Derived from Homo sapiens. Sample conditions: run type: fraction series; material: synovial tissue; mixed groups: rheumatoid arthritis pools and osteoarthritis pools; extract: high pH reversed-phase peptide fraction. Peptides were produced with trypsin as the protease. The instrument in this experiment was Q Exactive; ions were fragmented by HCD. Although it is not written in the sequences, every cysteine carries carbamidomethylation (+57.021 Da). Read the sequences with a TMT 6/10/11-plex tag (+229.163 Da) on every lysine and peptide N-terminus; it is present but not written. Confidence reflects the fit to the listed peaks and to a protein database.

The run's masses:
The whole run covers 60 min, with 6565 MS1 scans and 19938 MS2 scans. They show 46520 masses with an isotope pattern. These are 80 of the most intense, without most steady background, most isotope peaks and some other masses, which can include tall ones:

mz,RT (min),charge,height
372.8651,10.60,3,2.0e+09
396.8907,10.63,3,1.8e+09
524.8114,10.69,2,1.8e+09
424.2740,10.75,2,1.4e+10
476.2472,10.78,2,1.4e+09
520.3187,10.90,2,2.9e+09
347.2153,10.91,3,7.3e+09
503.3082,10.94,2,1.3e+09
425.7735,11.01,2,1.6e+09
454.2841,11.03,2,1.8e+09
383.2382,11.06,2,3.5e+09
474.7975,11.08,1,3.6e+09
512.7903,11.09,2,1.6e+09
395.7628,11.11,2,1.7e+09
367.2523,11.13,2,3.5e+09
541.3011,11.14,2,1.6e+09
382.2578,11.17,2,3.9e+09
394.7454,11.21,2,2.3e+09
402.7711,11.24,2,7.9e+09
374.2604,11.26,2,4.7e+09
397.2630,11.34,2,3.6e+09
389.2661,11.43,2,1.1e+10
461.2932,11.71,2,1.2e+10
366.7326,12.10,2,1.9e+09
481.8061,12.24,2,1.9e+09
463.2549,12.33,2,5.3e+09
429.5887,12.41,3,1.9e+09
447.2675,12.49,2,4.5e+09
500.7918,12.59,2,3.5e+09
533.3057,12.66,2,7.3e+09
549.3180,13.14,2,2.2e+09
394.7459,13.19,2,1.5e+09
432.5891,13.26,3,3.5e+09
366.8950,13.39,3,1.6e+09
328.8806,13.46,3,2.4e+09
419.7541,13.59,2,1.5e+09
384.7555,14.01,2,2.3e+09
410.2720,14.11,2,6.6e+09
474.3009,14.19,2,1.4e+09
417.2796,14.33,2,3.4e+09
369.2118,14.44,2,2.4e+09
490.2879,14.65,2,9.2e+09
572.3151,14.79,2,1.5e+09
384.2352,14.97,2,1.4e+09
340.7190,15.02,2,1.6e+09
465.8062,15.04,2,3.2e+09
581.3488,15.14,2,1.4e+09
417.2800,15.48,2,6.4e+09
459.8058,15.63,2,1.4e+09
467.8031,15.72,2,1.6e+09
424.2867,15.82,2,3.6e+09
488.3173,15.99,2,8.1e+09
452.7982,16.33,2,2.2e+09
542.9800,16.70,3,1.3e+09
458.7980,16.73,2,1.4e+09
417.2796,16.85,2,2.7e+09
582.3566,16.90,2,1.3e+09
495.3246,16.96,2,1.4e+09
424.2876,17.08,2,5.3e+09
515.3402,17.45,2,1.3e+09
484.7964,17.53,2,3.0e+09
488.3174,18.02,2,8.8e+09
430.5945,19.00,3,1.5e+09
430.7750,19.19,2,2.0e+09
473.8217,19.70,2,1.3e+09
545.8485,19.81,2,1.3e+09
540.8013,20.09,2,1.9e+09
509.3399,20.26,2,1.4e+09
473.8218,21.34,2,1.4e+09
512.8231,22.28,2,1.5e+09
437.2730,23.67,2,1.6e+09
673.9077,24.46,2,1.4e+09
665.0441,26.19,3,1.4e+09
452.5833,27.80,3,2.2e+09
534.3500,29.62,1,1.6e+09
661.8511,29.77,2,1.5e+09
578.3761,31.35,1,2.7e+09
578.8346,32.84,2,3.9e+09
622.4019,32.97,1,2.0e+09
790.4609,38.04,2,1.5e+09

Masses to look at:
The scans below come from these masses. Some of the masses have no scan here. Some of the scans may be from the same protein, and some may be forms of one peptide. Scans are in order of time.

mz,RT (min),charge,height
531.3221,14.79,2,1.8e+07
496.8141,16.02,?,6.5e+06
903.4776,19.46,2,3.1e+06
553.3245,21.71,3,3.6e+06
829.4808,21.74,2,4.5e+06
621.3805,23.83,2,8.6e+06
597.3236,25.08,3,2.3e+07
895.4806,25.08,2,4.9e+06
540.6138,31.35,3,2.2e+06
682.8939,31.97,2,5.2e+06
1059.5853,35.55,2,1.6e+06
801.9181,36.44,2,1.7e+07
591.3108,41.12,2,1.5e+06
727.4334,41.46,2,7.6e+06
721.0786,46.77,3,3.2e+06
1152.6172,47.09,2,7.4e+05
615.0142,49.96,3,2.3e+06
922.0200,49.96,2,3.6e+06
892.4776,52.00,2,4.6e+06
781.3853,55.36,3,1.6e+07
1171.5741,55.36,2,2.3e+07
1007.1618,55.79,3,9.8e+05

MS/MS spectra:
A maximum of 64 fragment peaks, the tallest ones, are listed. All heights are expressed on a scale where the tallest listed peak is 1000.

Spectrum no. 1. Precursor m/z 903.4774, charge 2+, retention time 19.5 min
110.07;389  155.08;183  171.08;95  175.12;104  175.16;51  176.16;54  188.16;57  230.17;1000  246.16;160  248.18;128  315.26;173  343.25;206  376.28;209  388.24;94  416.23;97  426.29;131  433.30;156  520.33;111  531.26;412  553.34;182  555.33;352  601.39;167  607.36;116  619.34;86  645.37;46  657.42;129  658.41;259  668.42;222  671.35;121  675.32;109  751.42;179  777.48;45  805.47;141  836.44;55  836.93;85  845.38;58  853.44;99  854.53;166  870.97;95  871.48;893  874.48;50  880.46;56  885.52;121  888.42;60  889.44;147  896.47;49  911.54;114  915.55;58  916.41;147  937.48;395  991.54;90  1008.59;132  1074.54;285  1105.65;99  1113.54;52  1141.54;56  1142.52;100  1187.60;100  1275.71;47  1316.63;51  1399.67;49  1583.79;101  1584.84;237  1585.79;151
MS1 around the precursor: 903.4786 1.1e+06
Top candidate: LM[Oxidation]ELHGEGSSSGK, probability 99%
Peaks accounted for:
376.28 → y(1)
433.30 → y(2)
520.33 → y(3)
607.36 → y(4)
751.42 → y(6)
880.46 → y(7)
937.48 → y(8)
1074.54 → y(9)
343.25 → b(1)
619.34 → b(3)
426.29 → b(2)-CH4SO
555.33 → b(3)-CH4SO
668.42 → b(4)-CH4SO
991.54 → b(7)-CH4SO
315.26 → a(1)
871.48 → precursor-CH4SO^2
110.07 → imm. H
230.17 → cleaved tag

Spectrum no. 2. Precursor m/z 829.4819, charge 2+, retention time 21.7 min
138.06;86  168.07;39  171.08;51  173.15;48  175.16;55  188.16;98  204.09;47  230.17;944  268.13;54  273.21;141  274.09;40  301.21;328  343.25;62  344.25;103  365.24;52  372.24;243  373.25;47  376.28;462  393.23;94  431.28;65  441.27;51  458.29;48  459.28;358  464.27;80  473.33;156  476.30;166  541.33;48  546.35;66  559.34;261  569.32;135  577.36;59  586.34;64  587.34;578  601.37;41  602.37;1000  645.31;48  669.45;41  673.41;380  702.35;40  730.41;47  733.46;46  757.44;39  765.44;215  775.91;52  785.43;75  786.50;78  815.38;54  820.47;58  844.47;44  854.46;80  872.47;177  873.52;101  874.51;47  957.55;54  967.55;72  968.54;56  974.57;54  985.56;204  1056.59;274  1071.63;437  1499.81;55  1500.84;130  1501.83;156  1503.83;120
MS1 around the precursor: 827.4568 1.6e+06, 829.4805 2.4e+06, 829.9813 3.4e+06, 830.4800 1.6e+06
Top candidate: AASQPTSLAPEK, probability 99%
Peaks accounted for:
376.28 → y(1)
602.37 → y(3)
673.41 → y(4)
786.50 → y(5)
974.57 → y(7)
1071.63 → y(8)
301.21 → b(1)
372.24 → b(2)
459.28 → b(3)
587.34 → b(4)
785.43 → b(6)
872.47 → b(7)
985.56 → b(8)
1056.59 → b(9)
957.55 → y(7)-NH3
441.27 → b(3)-H2O
569.32 → b(4)-H2O
854.46 → b(7)-H2O
967.55 → b(8)-H2O
273.21 → a(1)
344.25 → a(2)
431.28 → a(3)
559.34 → a(4)
757.44 → a(6)
844.47 → a(7)
820.47 → precursor-H2O^2
230.17 → cleaved tag

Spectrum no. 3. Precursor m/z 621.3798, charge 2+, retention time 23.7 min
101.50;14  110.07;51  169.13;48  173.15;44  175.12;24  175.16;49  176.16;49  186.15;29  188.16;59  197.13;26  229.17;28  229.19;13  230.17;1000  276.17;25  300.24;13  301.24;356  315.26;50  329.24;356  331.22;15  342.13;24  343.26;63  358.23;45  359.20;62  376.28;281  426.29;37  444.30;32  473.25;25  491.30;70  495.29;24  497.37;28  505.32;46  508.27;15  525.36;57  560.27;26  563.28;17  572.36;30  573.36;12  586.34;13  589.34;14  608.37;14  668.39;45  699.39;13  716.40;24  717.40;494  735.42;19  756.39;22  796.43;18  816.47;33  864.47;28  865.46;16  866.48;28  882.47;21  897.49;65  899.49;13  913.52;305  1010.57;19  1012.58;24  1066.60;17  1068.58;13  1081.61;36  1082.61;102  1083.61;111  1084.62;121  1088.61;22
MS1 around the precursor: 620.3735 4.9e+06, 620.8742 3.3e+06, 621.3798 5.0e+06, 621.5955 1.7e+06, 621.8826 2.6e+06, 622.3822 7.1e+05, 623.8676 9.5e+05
Top candidate: VPVPEDK, probability 95%
Peaks accounted for:
376.28 → y(1)
491.30 → y(2)
717.40 → y(4)
359.20 → y(4)^2
816.47 → y(5)
913.52 → y(6)
329.24 → b(1)
426.29 → b(2)
525.36 → b(3)
866.48 → b(6)
699.39 → y(4)-H2O
301.24 → a(1)
497.37 → a(3)
169.13 → internal-PV-CO
197.13 → internal-PV
342.13 → internal-PED
230.17 → cleaved tag

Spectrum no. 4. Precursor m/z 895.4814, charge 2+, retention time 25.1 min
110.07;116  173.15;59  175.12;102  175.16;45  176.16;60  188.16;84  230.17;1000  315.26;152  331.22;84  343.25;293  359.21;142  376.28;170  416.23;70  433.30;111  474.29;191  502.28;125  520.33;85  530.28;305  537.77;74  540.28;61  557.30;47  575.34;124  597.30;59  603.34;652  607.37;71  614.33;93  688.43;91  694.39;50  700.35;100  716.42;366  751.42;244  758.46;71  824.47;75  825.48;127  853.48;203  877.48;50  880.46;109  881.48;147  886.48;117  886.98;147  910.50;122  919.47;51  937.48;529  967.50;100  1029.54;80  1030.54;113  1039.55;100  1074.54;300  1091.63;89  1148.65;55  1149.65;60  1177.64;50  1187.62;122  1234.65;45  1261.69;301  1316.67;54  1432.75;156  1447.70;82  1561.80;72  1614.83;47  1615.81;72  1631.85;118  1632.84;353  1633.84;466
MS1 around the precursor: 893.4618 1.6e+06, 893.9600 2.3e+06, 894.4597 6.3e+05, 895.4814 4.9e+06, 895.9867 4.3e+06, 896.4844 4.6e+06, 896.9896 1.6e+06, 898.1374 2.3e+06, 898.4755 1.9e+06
Against scan 1, the neutral mass is about 15.99 Da lighter. Shared peaks include scan 1's y(1), y(2), y(3), y(4), y(6), y(7), y(8) and y(9). Moved by the same mass: that scan's b(3) to 603.34.
Top candidate: LMELHGEGSSSGK, probability 99%
Peaks accounted for:
376.28 → y(1)
433.30 → y(2)
520.33 → y(3)
607.37 → y(4)
694.39 → y(5)
751.42 → y(6)
880.46 → y(7)
937.48 → y(8)
1074.54 → y(9)
537.77 → y(9)^2
1187.62 → y(10)
1316.67 → y(11)
1447.70 → y(12)
343.25 → b(1)
474.29 → b(2)
603.34 → b(3)
716.42 → b(4)
853.48 → b(5)
910.50 → b(6)
1039.55 → b(7)
919.47 → y(8)-H2O
315.26 → a(1)
575.34 → a(3)
688.43 → a(4)
825.48 → a(5)
886.48 → precursor-H2O^2
110.07 → imm. H
230.17 → cleaved tag
886.98 → precursor-H2O^2 M+1

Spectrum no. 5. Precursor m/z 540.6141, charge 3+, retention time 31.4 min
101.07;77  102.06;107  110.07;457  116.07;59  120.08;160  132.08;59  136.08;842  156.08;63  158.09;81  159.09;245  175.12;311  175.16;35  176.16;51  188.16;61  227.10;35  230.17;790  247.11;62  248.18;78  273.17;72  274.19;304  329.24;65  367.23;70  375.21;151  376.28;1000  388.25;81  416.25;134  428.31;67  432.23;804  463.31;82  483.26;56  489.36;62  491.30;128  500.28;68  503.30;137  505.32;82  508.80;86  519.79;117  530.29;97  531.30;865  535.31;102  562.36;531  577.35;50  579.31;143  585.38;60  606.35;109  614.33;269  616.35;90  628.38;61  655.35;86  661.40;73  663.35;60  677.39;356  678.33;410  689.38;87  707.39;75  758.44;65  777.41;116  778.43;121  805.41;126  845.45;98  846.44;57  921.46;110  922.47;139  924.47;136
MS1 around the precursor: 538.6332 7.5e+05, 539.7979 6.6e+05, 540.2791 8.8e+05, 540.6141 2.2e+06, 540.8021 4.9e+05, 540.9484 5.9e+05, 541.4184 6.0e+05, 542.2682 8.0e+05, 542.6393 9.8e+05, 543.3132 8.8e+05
Top candidate: SDVM[Oxidation]YTDWK as its M+1 isotope, probability 99%
Peaks accounted for:
376.28 → y(1)
562.36 → y(2)
677.39 → y(3)
778.43 → y(4)
432.23 → b(2)
531.30 → b(3)
273.17 → y(2)-NH3^2
924.47 → y(5)-NH3
614.33 → b(4)-CH4SO
503.30 → a(3)
136.08 → imm. Y
159.09 → imm. W
230.17 → cleaved tag

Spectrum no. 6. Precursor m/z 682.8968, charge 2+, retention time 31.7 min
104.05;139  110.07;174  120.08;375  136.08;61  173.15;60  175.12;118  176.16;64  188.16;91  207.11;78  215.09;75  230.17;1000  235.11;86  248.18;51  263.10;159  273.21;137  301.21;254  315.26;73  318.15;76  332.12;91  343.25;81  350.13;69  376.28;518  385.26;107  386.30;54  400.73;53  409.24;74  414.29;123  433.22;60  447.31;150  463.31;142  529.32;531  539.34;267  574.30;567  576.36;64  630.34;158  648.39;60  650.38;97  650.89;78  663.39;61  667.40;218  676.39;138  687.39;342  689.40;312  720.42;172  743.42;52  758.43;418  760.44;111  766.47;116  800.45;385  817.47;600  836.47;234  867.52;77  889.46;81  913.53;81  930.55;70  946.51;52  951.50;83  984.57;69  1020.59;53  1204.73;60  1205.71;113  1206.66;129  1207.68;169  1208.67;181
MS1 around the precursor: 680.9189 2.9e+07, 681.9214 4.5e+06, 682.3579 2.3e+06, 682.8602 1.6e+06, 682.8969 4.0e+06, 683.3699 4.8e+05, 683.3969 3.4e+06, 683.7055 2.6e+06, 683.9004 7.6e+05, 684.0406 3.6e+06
Top candidate: none found

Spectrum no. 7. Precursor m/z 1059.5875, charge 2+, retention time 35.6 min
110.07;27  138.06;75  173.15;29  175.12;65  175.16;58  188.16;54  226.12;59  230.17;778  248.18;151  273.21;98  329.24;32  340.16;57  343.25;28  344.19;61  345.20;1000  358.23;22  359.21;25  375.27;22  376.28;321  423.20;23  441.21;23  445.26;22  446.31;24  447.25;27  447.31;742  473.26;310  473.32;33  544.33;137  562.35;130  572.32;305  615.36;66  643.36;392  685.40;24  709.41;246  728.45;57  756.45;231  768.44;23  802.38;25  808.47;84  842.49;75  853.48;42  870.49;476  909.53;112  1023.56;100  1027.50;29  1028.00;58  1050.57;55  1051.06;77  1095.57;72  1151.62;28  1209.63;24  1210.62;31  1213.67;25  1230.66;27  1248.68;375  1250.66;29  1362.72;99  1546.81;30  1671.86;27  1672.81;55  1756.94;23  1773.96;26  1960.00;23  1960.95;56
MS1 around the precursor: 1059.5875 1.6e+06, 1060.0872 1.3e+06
Top candidate: N[Deamidated]QVALNPQNTVFDAK, probability 99%
Peaks accounted for:
376.28 → y(1)
447.31 → y(2)
562.35 → y(3)
709.41 → y(4)
808.47 → y(5)
909.53 → y(6)
1023.56 → y(7)
1151.62 → y(8)
1248.68 → y(9)
1362.72 → y(10)
1773.96 → y(14)
345.20 → b(1)
473.26 → b(2)
572.32 → b(3)
643.36 → b(4)
756.45 → b(5)
870.49 → b(6)
1209.63 → b(9)
1671.86 → b(13)
1230.66 → y(9)-H2O
1756.94 → y(14)-NH3
445.26 → a(2)
544.33 → a(3)
615.36 → a(4)
728.45 → a(5)
1050.57 → precursor-H2O^2
1051.06 → precursor-NH3^2
226.12 → internal-PQ
340.16 → internal-NPQ
441.21 → internal-PQNT
230.17 → cleaved tag

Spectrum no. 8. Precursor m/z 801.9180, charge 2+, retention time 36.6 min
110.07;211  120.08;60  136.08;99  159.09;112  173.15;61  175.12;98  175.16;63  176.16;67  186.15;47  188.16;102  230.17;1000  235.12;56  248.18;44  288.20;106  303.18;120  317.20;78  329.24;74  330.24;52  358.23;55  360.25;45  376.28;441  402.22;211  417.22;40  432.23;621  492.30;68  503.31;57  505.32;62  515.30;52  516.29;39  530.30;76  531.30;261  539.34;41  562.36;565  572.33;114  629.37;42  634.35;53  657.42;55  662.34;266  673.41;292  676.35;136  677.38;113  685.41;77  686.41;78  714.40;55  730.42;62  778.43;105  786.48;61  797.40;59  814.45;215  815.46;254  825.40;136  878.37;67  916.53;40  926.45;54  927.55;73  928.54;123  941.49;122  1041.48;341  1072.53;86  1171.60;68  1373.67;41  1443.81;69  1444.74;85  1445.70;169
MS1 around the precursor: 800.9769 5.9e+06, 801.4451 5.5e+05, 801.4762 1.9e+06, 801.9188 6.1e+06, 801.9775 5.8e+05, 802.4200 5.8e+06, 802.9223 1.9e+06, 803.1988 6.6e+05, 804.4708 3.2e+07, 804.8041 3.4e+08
Top candidate: SDVMYTDWK, probability 99%
Peaks accounted for:
376.28 → y(1)
562.36 → y(2)
677.38 → y(3)
778.43 → y(4)
941.49 → y(5)
1072.53 → y(6)
1171.60 → y(7)
317.20 → b(1)
432.23 → b(2)
531.30 → b(3)
662.34 → b(4)
825.40 → b(5)
926.45 → b(6)
1041.48 → b(7)
503.31 → a(3)
634.35 → a(4)
797.40 → a(5)
136.08 → imm. Y
159.09 → imm. W
230.17 → cleaved tag

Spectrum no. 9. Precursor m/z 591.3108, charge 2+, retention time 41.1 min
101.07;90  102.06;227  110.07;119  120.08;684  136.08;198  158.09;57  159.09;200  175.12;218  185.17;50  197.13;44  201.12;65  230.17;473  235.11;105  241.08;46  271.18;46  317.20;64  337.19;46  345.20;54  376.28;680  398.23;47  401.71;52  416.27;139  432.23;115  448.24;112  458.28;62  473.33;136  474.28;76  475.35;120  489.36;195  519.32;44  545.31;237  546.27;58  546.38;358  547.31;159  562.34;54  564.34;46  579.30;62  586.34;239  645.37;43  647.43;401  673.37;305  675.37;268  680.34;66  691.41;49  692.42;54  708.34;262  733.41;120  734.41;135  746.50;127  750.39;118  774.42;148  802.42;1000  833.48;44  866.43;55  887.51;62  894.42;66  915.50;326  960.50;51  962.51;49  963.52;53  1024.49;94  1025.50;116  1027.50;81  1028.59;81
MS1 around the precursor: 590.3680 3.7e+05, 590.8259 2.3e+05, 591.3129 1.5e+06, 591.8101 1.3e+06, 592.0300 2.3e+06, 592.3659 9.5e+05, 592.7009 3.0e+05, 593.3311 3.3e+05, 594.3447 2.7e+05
Top candidate: SDFEWLR, probability 75%
Peaks accounted for:
175.12 → y(1)
474.28 → y(3)
750.39 → y(5)
317.20 → b(1)
432.23 → b(2)
579.30 → b(3)
708.34 → b(4)
894.42 → b(5)
158.09 → y(1)-NH3
271.18 → y(2)-NH3
680.34 → a(4)
866.43 → a(5)
102.06 → imm. E
120.08 → imm. F
159.09 → imm. W
230.17 → cleaved tag

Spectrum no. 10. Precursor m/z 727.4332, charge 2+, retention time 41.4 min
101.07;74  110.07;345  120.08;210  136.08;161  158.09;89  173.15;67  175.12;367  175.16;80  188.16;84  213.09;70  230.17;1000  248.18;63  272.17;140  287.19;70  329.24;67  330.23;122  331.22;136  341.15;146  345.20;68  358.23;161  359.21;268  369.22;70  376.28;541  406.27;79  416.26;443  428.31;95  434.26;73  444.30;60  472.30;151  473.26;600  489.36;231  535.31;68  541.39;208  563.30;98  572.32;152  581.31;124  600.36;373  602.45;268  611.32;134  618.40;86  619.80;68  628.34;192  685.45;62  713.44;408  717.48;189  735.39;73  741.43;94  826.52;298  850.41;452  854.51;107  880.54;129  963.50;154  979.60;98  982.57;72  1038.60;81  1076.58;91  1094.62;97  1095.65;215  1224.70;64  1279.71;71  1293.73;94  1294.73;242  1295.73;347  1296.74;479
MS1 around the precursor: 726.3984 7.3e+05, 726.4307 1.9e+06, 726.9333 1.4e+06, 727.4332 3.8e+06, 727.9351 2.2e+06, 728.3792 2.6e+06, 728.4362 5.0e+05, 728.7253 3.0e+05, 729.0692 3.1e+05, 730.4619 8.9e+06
Top candidate: ELQLIPDQLR, probability 99%
Peaks accounted for:
175.12 → y(1)
416.26 → y(3)
628.34 → y(5)
741.43 → y(6)
854.51 → y(7)
982.57 → y(8)
1095.65 → y(9)
359.21 → b(1)
472.30 → b(2)
600.36 → b(3)
713.44 → b(4)
826.52 → b(5)
1038.60 → b(7)
158.09 → y(1)-NH3
611.32 → y(5)-NH3
331.22 → a(1)
444.30 → a(2)
685.45 → a(4)
341.15 → internal-PDQ
101.07 → imm. Q
230.17 → cleaved tag

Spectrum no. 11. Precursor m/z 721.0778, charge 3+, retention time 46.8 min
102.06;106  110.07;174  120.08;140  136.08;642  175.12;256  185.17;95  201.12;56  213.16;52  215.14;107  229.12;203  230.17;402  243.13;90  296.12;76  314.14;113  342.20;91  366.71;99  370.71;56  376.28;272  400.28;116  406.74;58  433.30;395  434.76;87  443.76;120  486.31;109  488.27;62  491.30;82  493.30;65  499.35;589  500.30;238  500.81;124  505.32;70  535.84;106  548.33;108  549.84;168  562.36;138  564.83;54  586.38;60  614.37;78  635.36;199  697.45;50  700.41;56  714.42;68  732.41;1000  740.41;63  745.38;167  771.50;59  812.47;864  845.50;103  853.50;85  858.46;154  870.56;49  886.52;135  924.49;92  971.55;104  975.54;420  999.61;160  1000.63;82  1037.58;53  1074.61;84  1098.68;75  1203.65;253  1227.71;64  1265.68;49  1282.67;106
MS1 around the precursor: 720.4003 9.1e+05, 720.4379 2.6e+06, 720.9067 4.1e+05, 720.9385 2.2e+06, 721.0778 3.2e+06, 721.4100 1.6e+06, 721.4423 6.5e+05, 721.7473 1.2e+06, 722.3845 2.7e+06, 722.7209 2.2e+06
Top candidate: GLVPTDYVEILPSDGK, probability 99%
Peaks accounted for:
376.28 → y(1)
433.30 → y(2)
548.33 → y(3)
635.36 → y(4)
732.41 → y(5)
366.71 → y(5)^2
845.50 → y(6)
400.28 → b(2)
499.35 → b(3)
697.45 → b(5)
812.47 → b(6)
975.54 → b(7)
1074.61 → b(8)
1203.65 → b(9)
185.17 → internal-LV-CO
201.12 → internal-VE-CO
213.16 → internal-LV
215.14 → internal-EI-CO
229.12 → internal-VE
243.13 → internal-EI
296.12 → internal-PTD-H2O
314.14 → internal-PTD
342.20 → internal-VEI
102.06 → imm. E
136.08 → imm. Y
230.17 → cleaved tag

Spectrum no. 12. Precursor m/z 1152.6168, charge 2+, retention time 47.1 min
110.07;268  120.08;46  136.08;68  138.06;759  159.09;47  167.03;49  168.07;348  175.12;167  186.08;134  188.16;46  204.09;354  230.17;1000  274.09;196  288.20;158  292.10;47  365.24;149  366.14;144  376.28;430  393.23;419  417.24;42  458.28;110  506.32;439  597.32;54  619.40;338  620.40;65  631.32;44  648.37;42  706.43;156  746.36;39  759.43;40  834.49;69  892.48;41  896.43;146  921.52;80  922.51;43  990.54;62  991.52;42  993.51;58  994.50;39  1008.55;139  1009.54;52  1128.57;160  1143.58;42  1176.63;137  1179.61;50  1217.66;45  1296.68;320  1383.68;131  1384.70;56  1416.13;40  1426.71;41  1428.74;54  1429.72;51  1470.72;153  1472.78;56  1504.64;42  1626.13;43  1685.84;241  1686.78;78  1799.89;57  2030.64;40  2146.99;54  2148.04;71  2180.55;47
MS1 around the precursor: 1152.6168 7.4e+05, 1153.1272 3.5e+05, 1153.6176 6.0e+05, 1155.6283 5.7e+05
Top candidate: YLLSQSSPAPLTAAEEELR, probability 99%
Peaks accounted for:
175.12 → y(1)
288.20 → y(2)
417.24 → y(3)
746.36 → y(6)
1128.57 → y(10)
1296.68 → y(12)
1470.72 → y(14)
1685.84 → y(16)
393.23 → b(1)
506.32 → b(2)
619.40 → b(3)
706.43 → b(4)
834.49 → b(5)
921.52 → b(6)
1008.55 → b(7)
1176.63 → b(9)
990.54 → b(7)-H2O
991.52 → b(7)-NH3
365.24 → a(1)
136.08 → imm. Y
230.17 → cleaved tag

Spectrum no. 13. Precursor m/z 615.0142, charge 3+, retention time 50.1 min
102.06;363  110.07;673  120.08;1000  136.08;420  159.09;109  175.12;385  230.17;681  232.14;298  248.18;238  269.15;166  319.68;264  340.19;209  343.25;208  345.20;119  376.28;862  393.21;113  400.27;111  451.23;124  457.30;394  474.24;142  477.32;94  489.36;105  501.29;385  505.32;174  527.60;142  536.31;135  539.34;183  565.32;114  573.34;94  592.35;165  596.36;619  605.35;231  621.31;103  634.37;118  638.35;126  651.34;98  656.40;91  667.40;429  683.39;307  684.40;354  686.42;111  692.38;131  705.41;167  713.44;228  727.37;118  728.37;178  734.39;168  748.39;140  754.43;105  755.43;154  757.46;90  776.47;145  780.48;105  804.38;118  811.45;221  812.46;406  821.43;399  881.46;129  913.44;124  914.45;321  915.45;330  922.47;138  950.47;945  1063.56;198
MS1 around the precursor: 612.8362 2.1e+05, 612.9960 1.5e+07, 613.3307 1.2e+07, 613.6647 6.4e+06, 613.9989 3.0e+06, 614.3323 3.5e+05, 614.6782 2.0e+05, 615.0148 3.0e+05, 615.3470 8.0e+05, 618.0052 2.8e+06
Top candidate: IFDSEEILAGYK, probability 99%
Peaks accounted for:
376.28 → y(1)
539.34 → y(2)
596.36 → y(3)
667.40 → y(4)
780.48 → y(5)
343.25 → b(1)
605.35 → b(3)
692.38 → b(4)
821.43 → b(5)
950.47 → b(6)
1063.56 → b(7)
922.47 → a(6)
102.06 → imm. E
120.08 → imm. F
136.08 → imm. Y
230.17 → cleaved tag

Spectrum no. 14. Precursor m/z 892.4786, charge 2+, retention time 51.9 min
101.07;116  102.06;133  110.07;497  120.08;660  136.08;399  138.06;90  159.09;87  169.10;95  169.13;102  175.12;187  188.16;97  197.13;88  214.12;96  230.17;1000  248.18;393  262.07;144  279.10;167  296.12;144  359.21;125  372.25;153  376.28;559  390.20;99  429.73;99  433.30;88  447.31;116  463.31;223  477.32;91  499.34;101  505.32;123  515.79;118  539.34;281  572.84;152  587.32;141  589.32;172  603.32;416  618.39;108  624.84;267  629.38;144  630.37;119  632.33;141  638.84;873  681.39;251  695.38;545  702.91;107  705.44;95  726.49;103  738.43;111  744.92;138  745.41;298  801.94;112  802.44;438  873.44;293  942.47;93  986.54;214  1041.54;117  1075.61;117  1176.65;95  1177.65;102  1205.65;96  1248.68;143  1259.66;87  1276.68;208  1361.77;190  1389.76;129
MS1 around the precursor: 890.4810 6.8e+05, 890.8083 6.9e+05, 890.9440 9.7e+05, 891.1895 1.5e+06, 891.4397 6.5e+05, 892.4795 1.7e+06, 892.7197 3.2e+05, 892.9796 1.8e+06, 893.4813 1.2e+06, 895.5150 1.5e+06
Top candidate: no confident match

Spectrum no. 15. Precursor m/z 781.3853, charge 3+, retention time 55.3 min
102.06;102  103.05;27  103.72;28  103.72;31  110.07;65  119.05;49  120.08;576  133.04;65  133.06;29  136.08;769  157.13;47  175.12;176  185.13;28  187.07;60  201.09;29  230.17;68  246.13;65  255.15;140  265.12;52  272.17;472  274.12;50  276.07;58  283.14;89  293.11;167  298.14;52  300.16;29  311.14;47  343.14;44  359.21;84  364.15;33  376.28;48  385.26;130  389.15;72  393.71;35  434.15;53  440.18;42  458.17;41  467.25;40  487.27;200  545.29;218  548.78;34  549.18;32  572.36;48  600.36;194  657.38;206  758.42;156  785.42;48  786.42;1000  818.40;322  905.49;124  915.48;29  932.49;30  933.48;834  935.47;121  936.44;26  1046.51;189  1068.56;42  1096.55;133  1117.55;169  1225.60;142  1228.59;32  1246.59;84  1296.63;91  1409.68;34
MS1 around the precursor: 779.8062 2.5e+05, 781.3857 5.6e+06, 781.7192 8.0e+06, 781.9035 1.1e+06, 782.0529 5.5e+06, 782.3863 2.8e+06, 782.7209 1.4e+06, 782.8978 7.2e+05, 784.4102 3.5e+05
Top candidate: EQLGEFYEALDCLCIPR, probability 99%
Peaks accounted for:
175.12 → y(1)
272.17 → y(2)
385.26 → y(3)
545.29 → y(4)
818.40 → y(6)
1046.51 → y(8)
1117.55 → y(9)
1246.59 → y(10)
359.21 → b(1)
487.27 → b(2)
600.36 → b(3)
657.38 → b(4)
786.42 → b(5)
1096.55 → b(7)
1225.60 → b(8)
1296.63 → b(9)
255.15 → y(2)-NH3
1228.59 → y(10)-H2O
915.48 → b(6)-H2O
572.36 → a(3)
758.42 → a(5)
1068.56 → a(7)
157.13 → internal-AL-CO
185.13 → internal-AL
187.07 → internal-GE
201.09 → internal-EA
246.13 → internal-CL-CO
265.12 → internal-YE-CO
274.12 → internal-CL
276.07 → internal-DC
283.14 → internal-FY-CO
293.11 → internal-YE
300.16 → internal-LGE
311.14 → internal-FY
364.15 → internal-YEA
389.15 → internal-LDC
434.15 → internal-CLC
440.18 → internal-EFY
549.18 → internal-DCLC
102.06 → imm. E
120.08 → imm. F
133.04 → imm. C(cam)
136.08 → imm. Y
230.17 → cleaved tag

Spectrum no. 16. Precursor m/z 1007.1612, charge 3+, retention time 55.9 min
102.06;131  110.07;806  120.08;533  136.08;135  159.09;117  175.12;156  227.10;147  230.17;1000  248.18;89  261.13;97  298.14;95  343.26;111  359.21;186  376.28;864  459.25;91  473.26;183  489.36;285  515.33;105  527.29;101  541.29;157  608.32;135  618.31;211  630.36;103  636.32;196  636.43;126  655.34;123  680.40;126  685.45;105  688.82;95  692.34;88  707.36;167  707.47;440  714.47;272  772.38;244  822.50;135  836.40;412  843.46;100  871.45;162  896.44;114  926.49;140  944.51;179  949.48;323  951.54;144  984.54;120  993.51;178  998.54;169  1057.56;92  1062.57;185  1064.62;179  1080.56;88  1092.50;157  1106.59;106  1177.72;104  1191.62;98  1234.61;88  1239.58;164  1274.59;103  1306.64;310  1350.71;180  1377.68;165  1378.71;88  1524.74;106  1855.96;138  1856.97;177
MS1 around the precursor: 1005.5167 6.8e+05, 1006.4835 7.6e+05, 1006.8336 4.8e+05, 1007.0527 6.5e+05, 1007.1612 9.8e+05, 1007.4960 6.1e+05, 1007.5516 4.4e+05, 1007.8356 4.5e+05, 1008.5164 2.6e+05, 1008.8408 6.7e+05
Top candidate: HLAEYTHVEAECPFLTFDDLLNR, probability 90%
Peaks accounted for:
175.12 → y(1)
515.33 → y(4)
630.36 → y(5)
1106.59 → y(9)
1350.71 → y(11)
680.40 → b(4)
843.46 → b(5)
944.51 → b(6)
541.29 → b(7)^2
655.34 → b(9)^2
926.49 → b(6)-H2O
102.06 → imm. E
110.07 → imm. H
120.08 → imm. F
136.08 → imm. Y
230.17 → cleaved tag

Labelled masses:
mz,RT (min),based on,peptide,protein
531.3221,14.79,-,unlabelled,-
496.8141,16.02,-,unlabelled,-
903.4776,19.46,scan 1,LM[Oxidation]ELHGEGSSSGK,RPS3A
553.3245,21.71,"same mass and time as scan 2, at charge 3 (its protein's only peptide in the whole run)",AASQPTSLAPEK,MBOAT7 (rests on one peptide)
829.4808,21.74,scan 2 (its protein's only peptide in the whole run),AASQPTSLAPEK,MBOAT7 (rests on one peptide)
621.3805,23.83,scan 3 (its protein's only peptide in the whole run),VPVPEDK,ATP5PD (rests on one peptide)
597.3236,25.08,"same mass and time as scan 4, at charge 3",LMELHGEGSSSGK,RPS3A
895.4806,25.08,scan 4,LMELHGEGSSSGK,RPS3A
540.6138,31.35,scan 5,SDVM[Oxidation]YTDWK as its M+1 isotope,ORM2
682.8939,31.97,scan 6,unlabelled,-
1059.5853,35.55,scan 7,N[Deamidated]QVALNPQNTVFDAK,HSPA1A
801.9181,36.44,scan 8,SDVMYTDWK,ORM2
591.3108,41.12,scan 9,SDFEWLR (uncertain),"SNX3, if the peptide is right"
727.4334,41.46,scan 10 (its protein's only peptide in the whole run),ELQLIPDQLR,NUP88 (rests on one peptide)
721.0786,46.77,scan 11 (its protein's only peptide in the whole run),GLVPTDYVEILPSDGK,SNX9 (rests on one peptide)
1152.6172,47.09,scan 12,YLLSQSSPAPLTAAEEELR,TWF1
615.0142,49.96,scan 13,IFDSEEILAGYK,NARS1
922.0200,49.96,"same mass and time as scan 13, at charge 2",IFDSEEILAGYK,NARS1
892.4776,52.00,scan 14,unlabelled,-
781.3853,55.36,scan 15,EQLGEFYEALDCLCIPR,ORM2
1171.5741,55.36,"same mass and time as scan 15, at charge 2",EQLGEFYEALDCLCIPR,ORM2
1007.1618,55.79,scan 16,HLAEYTHVEAECPFLTFDDLLNR,NARS1

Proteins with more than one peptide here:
- Scans 5, 8 and 15: 2 peptides of Alpha-1-acid glycoprotein 2 (ORM2, P19652). These scans cover residues 154-179 of its 201 residues.
- Scans 13 and 16: 2 peptides of Asparagine--tRNA ligase, cytoplasmic (NARS1, O43776). These scans cover residues 331-353 and 479-490 of its 548 residues.